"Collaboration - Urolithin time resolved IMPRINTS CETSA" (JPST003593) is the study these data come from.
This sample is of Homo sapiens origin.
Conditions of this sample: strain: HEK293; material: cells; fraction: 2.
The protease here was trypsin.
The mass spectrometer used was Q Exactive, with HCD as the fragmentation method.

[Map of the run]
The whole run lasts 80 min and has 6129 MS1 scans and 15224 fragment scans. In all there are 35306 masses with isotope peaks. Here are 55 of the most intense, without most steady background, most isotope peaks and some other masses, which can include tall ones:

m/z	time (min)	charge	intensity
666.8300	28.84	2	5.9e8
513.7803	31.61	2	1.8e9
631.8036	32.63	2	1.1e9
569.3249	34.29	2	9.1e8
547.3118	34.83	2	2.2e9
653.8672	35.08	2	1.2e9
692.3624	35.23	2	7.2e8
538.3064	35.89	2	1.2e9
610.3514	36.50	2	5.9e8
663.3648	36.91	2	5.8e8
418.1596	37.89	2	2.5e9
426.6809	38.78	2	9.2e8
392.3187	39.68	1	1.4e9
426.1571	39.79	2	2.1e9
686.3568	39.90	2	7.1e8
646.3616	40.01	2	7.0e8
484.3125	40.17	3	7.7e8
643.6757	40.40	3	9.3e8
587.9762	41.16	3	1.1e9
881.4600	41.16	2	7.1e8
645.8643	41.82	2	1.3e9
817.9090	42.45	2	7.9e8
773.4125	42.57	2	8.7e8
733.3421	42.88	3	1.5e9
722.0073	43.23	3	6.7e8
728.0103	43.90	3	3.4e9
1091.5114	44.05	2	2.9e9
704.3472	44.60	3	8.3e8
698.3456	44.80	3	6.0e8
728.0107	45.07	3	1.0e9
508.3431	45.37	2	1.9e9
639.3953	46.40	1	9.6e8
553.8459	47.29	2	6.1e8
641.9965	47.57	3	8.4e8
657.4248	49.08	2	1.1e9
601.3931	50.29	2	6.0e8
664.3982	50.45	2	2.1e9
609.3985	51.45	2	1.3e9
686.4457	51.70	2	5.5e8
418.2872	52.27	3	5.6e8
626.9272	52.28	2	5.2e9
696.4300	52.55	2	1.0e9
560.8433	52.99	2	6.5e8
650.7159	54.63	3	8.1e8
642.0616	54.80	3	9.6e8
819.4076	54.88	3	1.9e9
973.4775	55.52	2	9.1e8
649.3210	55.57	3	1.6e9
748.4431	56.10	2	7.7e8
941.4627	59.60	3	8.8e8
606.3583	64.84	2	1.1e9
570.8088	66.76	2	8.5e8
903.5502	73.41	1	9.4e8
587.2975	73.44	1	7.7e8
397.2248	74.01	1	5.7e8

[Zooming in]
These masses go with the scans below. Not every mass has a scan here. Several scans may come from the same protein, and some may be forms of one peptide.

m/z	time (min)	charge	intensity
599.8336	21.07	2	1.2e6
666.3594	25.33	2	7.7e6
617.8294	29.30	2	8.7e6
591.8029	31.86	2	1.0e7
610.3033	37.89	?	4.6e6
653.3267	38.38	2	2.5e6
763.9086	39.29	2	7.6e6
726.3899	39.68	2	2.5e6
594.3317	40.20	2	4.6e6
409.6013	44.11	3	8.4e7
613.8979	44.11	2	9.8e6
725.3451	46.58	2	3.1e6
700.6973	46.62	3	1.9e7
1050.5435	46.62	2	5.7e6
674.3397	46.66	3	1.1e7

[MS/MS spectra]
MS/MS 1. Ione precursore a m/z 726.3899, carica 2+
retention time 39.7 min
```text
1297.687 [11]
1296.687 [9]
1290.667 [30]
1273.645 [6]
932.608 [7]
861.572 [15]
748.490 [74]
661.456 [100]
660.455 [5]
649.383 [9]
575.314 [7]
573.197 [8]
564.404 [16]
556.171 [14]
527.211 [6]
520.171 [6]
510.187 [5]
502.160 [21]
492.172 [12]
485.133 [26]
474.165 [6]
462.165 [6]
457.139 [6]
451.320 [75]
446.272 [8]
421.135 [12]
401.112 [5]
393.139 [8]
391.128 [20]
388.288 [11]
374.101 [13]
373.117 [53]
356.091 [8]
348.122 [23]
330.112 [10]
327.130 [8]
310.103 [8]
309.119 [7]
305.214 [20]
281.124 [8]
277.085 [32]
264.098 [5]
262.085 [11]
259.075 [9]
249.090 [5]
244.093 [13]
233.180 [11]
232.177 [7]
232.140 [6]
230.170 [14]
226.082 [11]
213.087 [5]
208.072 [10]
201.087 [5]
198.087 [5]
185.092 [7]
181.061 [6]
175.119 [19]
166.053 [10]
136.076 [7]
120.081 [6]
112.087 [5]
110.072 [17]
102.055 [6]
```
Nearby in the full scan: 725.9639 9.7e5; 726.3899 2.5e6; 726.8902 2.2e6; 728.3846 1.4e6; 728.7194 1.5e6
Matches: {"ENM[+15.9949]EAISPLK[+304.2071]": "99%"}
Assigned peaks: 661.456 [y(3)], 451.320 [y(1)], 748.490 [y(4)], 373.117 [b(3)-H2O], 277.085 [int. M[+15.9949]E], 348.122 [int. M[+15.9949]EA], 502.160 [b(4)-H2O], 391.128 [b(3)], 305.214 [tag ion], 564.404 [y(2)], 861.572 [y(5)], 244.093 [b(2)], 374.101 [b(3)-NH3], 492.172 [a(4)], 226.082 [b(2)-H2O], 262.085 [int. NM[+15.9949]], 330.112 [int. M[+15.9949]EA-H2O], 259.075 [int. M[+15.9949]E-H2O], 573.197 [b(5)-H2O], 327.130 [b(3)-CH4SO], 932.608 [y(6)], 185.092 [int. SP], 102.055 [a(1)], 462.165 [int. NM[+15.9949]EA], 520.171 [b(4)], 527.211 [b(5)-CH4SO], 201.087 [int. EA], 249.090 [int. M[+15.9949]E-CO]

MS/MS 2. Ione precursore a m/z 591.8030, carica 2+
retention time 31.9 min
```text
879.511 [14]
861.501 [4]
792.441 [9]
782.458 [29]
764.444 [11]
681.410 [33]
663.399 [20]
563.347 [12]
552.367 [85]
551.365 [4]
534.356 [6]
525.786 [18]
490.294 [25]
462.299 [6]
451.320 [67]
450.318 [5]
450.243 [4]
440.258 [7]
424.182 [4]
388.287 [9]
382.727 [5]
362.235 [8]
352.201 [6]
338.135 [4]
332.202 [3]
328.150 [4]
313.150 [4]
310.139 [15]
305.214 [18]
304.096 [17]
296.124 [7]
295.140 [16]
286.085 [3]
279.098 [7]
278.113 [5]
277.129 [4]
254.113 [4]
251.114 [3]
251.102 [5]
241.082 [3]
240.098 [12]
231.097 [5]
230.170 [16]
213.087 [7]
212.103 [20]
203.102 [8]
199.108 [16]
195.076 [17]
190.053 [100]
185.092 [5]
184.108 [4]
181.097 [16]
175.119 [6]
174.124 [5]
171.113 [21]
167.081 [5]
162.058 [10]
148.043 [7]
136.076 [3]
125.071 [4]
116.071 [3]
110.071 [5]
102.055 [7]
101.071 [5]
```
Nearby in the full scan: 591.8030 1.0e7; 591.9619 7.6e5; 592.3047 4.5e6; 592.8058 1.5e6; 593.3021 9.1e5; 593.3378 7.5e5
Matches: {"[+42.0106]-M[+15.9949]NPTETK[+304.2071]": "99%"}
Assigned peaks: 190.053 [b(1)], 552.367 [y(2)], 451.320 [y(1)], 681.410 [y(3)], 782.458 [y(4)], 171.113 [int. PT-CO], 663.399 [y(3)-H2O], 212.103 [int. NP], 305.214 [tag ion], 304.096 [b(2)], 181.097 [int. PT-H2O], 295.140 [int. NPT-H2O], 199.108 [int. PT], 310.139 [int. PTE-H2O], 879.511 [y(5)], 240.098 [b(2)-CH4SO], 764.444 [y(4)-H2O], 162.058 [a(1)], 203.102 [int. TE-CO], 102.055 [imm E], 213.087 [int. TE-H2O], 440.258 [y(5)^2], 534.356 [y(2)-H2O], 231.097 [int. TE], 382.727 [y(4)-H2O^2], 328.150 [int. PTE], 184.108 [int. NP-CO], 313.150 [int. NPT], 861.501 [y(5)-H2O], 286.085 [b(2)-H2O]

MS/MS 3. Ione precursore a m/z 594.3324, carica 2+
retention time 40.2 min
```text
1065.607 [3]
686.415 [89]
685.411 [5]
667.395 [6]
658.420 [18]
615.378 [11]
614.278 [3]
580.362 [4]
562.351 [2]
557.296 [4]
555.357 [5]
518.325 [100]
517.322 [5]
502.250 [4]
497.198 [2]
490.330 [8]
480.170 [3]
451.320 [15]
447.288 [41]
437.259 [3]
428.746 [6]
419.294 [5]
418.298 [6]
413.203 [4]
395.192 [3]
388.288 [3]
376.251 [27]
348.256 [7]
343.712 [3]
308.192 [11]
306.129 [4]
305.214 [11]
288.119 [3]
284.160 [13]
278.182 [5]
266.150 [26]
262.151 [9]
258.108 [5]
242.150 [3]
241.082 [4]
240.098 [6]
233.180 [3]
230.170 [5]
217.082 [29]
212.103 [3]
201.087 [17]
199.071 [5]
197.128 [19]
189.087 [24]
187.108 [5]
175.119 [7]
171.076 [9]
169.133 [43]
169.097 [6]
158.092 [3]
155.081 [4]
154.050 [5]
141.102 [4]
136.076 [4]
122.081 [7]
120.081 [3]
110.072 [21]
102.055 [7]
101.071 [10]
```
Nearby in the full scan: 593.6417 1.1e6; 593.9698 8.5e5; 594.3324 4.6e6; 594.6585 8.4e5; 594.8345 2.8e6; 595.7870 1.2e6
Matches: {"[+304.2071]-AAAPAPVSEA": "99%"}
Assigned peaks: 518.325 [b(3)], 686.415 [b(5)], 169.133 [int. PV-CO], 447.288 [b(2)], 217.082 [int. SE], 376.251 [b(1)], 266.150 [int. PAP], 189.087 [int. SE-CO], 197.128 [int. PV], 658.420 [a(5)], 201.087 [y(2)-H2O], 284.160 [int. PVS], 615.378 [b(4)], 305.214 [tag ion], 490.330 [a(3)], 348.256 [a(1)], 102.055 [imm E], 169.097 [int. AP], 187.108 [int. VS], 419.294 [a(2)], 199.071 [int. SE-H2O], 502.250 [y(5)], 306.129 [y(3)], 413.203 [int. PVSE], 141.102 [int. AP-CO], 288.119 [y(3)-H2O]

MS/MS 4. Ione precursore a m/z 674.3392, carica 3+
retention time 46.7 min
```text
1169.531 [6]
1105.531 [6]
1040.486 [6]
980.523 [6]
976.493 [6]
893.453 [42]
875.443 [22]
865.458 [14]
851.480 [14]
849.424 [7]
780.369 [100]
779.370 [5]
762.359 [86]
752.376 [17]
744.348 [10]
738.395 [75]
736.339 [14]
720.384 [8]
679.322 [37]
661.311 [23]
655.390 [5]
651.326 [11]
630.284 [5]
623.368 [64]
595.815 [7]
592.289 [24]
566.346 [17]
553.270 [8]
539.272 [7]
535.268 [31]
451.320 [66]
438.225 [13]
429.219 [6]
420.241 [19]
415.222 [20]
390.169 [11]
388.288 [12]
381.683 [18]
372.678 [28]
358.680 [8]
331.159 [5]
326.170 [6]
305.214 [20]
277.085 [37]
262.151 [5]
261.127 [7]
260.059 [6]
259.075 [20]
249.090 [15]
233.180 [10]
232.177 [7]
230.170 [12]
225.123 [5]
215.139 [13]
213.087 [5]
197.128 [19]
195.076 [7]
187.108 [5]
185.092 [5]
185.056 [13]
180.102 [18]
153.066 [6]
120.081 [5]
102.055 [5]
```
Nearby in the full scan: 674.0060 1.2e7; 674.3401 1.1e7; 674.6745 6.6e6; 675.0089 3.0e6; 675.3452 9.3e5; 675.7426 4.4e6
Matches: {"[+304.2071]-DDGSTLM[+15.9949]EIDGDK[+304.2071] isolated at M+1": "99%"}
Assigned peaks: 780.369 [b(5)], 762.359 [b(5)-H2O], 738.395 [y(4)], 451.320 [y(1)], 623.368 [y(3)], 893.453 [b(6)], 277.085 [int. M[+15.9949]E], 679.322 [b(4)], 535.268 [b(2)], 592.289 [b(3)], 661.311 [b(4)-H2O], 875.443 [b(6)-H2O], 305.214 [tag ion], 259.075 [int. M[+15.9949]E-H2O], 197.128 [int. TL-H2O], 420.241 [b(1)], 566.346 [y(2)], 752.376 [a(5)], 249.090 [int. M[+15.9949]E-CO], 851.480 [y(5)], 865.458 [a(6)], 215.139 [int. TL], 651.326 [a(4)], 390.169 [int. LM[+15.9949]E], 720.384 [y(4)-H2O], 261.127 [int. LM[+15.9949]], 1169.531 [b(8)], 976.493 [b(7)-CH4SO], 1105.531 [b(8)-CH4SO], 980.523 [y(6)], 1040.486 [b(7)], 102.055 [imm E]

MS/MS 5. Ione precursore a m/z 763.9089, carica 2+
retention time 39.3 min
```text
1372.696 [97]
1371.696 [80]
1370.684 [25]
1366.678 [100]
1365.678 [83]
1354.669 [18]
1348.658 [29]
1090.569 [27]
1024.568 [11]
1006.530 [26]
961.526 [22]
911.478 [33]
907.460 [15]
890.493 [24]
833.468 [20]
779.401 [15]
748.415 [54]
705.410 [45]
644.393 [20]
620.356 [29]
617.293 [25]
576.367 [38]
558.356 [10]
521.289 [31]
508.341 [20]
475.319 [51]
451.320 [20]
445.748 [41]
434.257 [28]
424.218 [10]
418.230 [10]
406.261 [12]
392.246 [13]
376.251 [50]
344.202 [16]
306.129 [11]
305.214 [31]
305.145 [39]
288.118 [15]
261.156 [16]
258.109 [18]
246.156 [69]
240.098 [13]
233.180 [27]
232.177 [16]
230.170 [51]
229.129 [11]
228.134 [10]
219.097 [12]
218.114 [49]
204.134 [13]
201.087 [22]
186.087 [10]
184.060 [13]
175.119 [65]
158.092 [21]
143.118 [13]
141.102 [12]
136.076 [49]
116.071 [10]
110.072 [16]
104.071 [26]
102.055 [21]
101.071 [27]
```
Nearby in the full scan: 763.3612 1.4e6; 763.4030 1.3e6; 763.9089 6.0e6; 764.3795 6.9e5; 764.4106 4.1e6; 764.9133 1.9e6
Matches: {"[+304.2071]-SEVQYIQEAR": "99%"}
Assigned peaks: 246.156 [y(2)], 175.119 [y(1)], 748.415 [b(4)], 136.076 [imm Y], 911.478 [b(5)], 521.289 [b(2)], 305.214 [tag ion], 620.356 [b(3)], 101.071 [imm Q], 1006.530 [y(8)], 158.092 [y(1)-NH3], 102.055 [imm E], 779.401 [y(6)], 907.460 [y(7)], 392.246 [b(1)], 1024.568 [b(6)], 229.129 [y(2)-NH3]

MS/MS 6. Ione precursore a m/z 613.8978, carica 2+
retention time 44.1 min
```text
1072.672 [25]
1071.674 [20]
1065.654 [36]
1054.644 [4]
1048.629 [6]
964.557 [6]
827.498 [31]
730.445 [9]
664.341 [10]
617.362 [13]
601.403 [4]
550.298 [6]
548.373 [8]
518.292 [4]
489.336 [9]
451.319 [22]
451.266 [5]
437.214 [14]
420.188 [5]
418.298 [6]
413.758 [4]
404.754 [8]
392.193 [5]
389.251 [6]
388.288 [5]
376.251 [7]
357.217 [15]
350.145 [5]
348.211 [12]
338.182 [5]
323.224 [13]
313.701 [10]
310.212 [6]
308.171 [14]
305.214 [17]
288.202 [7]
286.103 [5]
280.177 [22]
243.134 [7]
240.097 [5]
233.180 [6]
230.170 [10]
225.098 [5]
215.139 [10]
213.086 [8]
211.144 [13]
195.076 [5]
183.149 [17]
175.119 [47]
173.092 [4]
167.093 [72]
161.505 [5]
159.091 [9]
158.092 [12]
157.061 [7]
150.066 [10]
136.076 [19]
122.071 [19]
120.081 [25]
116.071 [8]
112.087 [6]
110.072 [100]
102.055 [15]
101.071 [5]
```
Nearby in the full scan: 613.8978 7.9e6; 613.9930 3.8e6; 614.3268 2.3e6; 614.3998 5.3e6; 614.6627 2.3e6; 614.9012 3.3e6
Matches: {"[+304.2071]-ALHSLLLR": "99%"}
Assigned peaks: 110.072 [imm H], 175.119 [y(1)], 305.214 [tag ion], 357.217 [b(4)^2], 348.211 [b(4)-H2O^2], 158.092 [y(1)-NH3], 489.336 [b(2)], 404.754 [b(5)-H2O^2], 376.251 [b(1)], 288.202 [y(2)], 112.087 [imm R-NH3], 451.266 [int. LHSL], 338.182 [int. LHS], 413.758 [b(5)^2], 601.403 [y(5)]

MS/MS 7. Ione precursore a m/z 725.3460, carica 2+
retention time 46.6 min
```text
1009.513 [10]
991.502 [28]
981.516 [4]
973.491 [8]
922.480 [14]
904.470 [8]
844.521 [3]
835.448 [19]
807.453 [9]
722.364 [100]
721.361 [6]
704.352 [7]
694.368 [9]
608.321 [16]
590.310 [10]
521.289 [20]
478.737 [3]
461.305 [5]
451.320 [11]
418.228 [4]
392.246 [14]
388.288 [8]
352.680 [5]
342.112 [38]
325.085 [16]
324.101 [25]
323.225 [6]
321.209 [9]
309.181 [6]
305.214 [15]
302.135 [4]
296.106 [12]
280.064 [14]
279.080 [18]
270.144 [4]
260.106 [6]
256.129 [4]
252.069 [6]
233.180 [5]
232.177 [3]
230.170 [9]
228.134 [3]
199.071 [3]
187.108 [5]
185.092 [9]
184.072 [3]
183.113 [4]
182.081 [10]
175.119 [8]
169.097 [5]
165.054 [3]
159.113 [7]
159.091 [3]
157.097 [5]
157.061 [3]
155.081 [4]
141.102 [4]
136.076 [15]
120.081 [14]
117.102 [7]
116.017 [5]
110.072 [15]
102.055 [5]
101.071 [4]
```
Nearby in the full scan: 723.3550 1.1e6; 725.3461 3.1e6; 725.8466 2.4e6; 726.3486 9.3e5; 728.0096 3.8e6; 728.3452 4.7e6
Matches: {"[+304.2071]-SESNLSSVC[+57.0215]Y": "99%"}
Assigned peaks: 722.364 [b(4)], 342.112 [y(2)], 991.502 [b(7)-H2O], 324.101 [y(2)-H2O], 521.289 [b(2)], 835.448 [b(5)], 608.321 [b(3)], 136.076 [imm Y], 305.214 [tag ion], 922.480 [b(6)], 392.246 [b(1)], 182.081 [y(1)], 1009.513 [b(7)], 590.310 [b(3)-H2O], 807.453 [a(5)], 694.368 [a(4)], 904.470 [b(6)-H2O], 704.352 [b(4)-H2O], 159.113 [int. SV-CO], 260.106 [int. VC[+57.0215]], 102.055 [imm E], 187.108 [int. SV], 169.097 [int. SV-H2O], 981.516 [a(7)], 228.134 [int. NL]

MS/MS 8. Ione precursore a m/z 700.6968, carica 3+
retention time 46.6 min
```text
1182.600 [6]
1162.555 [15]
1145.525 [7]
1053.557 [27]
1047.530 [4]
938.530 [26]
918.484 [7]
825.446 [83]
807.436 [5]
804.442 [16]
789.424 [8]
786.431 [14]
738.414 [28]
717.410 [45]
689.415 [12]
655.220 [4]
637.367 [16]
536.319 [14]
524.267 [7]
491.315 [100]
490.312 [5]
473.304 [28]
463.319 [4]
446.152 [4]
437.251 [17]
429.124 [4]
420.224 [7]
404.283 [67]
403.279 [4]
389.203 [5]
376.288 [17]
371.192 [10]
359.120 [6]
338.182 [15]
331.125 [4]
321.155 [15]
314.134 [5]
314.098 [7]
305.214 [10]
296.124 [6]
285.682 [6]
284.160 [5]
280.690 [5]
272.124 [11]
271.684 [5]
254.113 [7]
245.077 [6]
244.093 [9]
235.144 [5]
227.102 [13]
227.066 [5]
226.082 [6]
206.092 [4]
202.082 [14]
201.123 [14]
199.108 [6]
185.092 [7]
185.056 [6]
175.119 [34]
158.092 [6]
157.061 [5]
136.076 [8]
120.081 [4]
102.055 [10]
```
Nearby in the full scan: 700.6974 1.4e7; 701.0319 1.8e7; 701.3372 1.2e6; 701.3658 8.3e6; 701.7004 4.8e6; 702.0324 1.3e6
Matches: {"[+304.2071]-VSPESNEDISTTVVYR": "99%"}
Assigned peaks: 491.315 [b(2)], 825.446 [y(7)], 404.283 [b(1)], 717.410 [b(4)], 175.119 [y(1)], 473.304 [b(2)-H2O], 738.414 [y(6)], 1053.557 [y(9)], 938.530 [y(8)], 376.288 [a(1)], 437.251 [y(3)], 637.367 [y(5)], 804.442 [b(5)], 338.182 [y(2)], 321.155 [y(2)-NH3], 1162.555 [b(8)], 201.123 [int. IS], 536.319 [y(4)], 786.431 [b(5)-H2O], 202.082 [int. SN], 227.102 [int. PE], 689.415 [a(4)], 305.214 [tag ion], 102.055 [imm E], 244.093 [int. NE], 136.076 [imm Y], 1145.525 [b(8)-NH3], 420.224 [y(3)-NH3], 185.092 [int. SP], 918.484 [b(6)], 226.082 [int. NE-H2O], 296.124 [int. SPE-H2O], 158.092 [y(1)-NH3], 245.077 [int. ED], 1182.600 [y(10)], 359.120 [int. NED], 199.108 [int. PE-CO], 807.436 [y(7)-H2O], 314.134 [int. SPE], 389.203 [int. STTV], 227.066 [int. ED-H2O], 463.319 [a(2)], 446.152 [int. SNED], 331.125 [int. ESN], 1047.530 [b(7)]

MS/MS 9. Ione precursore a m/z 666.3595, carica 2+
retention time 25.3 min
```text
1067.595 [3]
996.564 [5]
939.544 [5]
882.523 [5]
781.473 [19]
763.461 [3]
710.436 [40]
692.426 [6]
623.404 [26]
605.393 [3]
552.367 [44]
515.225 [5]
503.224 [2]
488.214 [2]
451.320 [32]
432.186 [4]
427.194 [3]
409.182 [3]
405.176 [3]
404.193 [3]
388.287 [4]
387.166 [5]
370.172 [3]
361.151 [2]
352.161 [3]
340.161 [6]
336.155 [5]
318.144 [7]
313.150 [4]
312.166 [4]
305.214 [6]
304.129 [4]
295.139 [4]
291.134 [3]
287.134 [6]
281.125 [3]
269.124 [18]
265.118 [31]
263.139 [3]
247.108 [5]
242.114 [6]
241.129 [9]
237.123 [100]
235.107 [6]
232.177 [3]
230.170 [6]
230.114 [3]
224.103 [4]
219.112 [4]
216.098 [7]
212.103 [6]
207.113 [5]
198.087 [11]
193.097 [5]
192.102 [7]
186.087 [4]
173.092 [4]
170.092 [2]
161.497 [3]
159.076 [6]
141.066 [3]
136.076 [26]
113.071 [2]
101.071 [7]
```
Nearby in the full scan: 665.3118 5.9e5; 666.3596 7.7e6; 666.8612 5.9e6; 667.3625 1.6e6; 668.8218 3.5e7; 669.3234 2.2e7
Matches: {"TYAGGTASATK[+304.2071]": "99%"}
Assigned peaks: 237.123 [a(2)], 552.367 [y(2)], 710.436 [y(4)], 451.320 [y(1)], 265.118 [b(2)], 623.404 [y(3)], 136.076 [imm Y], 781.473 [y(5)], 198.087 [int. GGT-H2O], 216.098 [int. GGT], 318.144 [b(3)-H2O], 287.134 [int. AGGT], 159.076 [int. GT], 212.103 [int. GTA-H2O], 305.214 [tag ion], 235.107 [int. YA], 692.426 [y(4)-H2O], 996.564 [y(8)], 336.155 [b(3)], 207.113 [int. YA-CO], 939.544 [y(7)], 247.108 [b(2)-H2O], 882.523 [y(6)], 432.186 [b(5)-H2O], 186.087 [int. AGG], 173.092 [int. TA], 763.461 [y(5)-H2O], 605.393 [y(3)-H2O], 141.066 [int. GT-H2O], 1067.595 [y(9)], 230.114 [int. GTA]

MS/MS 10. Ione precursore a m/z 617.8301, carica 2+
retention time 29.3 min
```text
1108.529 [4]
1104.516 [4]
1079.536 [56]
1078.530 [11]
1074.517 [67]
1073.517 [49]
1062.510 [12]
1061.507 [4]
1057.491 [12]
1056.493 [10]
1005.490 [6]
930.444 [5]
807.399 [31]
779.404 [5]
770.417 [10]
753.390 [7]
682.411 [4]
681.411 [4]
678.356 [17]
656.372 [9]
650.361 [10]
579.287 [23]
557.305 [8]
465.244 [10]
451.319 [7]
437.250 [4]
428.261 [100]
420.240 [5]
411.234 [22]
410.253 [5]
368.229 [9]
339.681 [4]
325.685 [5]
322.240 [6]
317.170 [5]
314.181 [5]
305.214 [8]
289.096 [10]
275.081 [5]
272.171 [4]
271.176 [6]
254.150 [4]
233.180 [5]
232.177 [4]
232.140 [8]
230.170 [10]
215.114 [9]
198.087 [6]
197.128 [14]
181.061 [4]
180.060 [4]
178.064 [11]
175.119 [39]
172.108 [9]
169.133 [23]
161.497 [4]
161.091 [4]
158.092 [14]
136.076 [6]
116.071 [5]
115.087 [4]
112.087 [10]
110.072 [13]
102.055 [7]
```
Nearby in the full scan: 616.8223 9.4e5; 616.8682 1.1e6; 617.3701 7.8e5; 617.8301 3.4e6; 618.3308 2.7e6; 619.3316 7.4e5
Matches: {"[+304.2071]-C[+57.0215]NVEPVGR": "99%"}
Assigned peaks: 428.261 [y(4)], 175.119 [y(1)], 807.399 [b(4)], 169.133 [int. PV-CO], 579.287 [b(2)], 411.234 [y(4)-NH3], 678.356 [b(3)], 197.128 [int. PV], 158.092 [y(1)-NH3], 112.087 [imm R-NH3], 465.244 [b(1)], 650.361 [a(3)], 770.417 [y(7)], 215.114 [y(2)-NH3], 656.372 [y(6)], 305.214 [tag ion], 232.140 [y(2)], 557.305 [y(5)], 753.390 [y(7)-NH3], 102.055 [imm E], 410.253 [y(4)-H2O], 779.404 [a(4)], 314.181 [y(3)-NH3], 254.150 [int. PVG], 437.250 [a(1)]

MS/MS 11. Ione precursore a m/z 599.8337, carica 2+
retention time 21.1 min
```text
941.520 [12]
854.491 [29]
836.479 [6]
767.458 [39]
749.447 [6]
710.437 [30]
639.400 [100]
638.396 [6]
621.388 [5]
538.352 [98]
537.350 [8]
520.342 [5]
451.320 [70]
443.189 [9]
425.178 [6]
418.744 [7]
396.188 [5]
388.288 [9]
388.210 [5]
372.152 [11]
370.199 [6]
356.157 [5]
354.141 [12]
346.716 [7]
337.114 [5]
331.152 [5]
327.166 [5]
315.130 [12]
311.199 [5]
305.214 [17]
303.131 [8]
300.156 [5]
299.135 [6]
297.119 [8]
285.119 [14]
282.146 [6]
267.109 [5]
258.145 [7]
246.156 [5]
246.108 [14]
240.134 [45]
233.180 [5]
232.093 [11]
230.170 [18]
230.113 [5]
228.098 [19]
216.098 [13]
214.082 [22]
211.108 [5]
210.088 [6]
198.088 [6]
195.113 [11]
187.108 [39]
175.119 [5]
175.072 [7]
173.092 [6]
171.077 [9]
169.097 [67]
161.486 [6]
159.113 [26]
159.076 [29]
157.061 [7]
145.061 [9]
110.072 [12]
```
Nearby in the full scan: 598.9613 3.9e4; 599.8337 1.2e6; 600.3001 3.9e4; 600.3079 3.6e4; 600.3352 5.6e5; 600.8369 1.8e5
Matches: {"VSASSGATSK[+304.2071]": "99%"}
Assigned peaks: 639.400 [y(3)], 538.352 [y(2)], 451.320 [y(1)], 169.097 [b(2)-H2O], 240.134 [b(3)-H2O], 187.108 [b(2)], 767.458 [y(5)], 710.437 [y(4)], 854.491 [y(6)], 159.076 [int. SA], 159.113 [a(2)], 214.082 [int. SSG-H2O], 228.098 [int. SAS-H2O], 305.214 [tag ion], 246.108 [int. SAS], 216.098 [int. SGA], 941.520 [y(7)], 232.093 [int. SSG], 145.061 [int. SG], 303.131 [int. ASSG], 157.061 [int. SS-H2O], 258.145 [b(3)], 175.072 [int. SS], 418.744 [y(6)-H2O^2], 173.092 [int. AT], 836.479 [y(6)-H2O], 749.447 [y(5)-H2O], 198.088 [int. SGA-H2O], 621.388 [y(3)-H2O], 327.166 [b(4)-H2O], 230.113 [int. GAT], 520.342 [y(2)-H2O]

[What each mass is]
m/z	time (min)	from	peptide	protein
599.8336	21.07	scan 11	VSASSGATSK[+304.2071]	CAST
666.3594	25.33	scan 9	TYAGGTASATK[+304.2071]	CAST
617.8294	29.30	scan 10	[+304.2071]-C[+57.0215]NVEPVGR	MDC1
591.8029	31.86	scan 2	[+42.0106]-M[+15.9949]NPTETK[+304.2071]	CAST (or a close relative)
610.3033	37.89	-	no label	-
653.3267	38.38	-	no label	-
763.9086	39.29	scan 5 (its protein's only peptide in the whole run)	[+304.2071]-SEVQYIQEAR	TUFT1 (rests on one peptide)
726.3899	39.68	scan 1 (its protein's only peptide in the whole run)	ENM[+15.9949]EAISPLK[+304.2071]	ACTL6A (rests on one peptide)
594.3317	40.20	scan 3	[+304.2071]-AAAPAPVSEA	CAST (or a close relative)
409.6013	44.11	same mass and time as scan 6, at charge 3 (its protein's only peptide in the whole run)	[+304.2071]-ALHSLLLR	PAFAH1B3 (rests on one peptide)
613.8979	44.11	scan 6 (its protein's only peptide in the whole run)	[+304.2071]-ALHSLLLR	PAFAH1B3 (rests on one peptide)
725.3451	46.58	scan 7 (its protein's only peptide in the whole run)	[+304.2071]-SESNLSSVC[+57.0215]Y	APPL1 (rests on one peptide)
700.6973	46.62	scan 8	[+304.2071]-VSPESNEDISTTVVYR	GLS
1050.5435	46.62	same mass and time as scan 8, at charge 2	[+304.2071]-VSPESNEDISTTVVYR	GLS
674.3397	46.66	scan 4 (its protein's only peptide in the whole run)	[+304.2071]-DDGSTLM[+15.9949]EIDGDK[+304.2071] isolated at M+1	ACTL6A (rests on one peptide)

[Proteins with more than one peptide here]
- Scans 1 and 4: 2 peptides of Actin-like protein 6A (ACTL6A, O96019). These scans cover residues 48-60 and 80-89 of its 429 residues.
- Scans 2, 3, 9 and 11: 4 peptides of Isoform 5 of Calpastatin (CAST, P20810-5). These scans cover residues 60-80, 84-90 and 445-454 of its 756 residues. 2 of the peptides could also come from a close relative.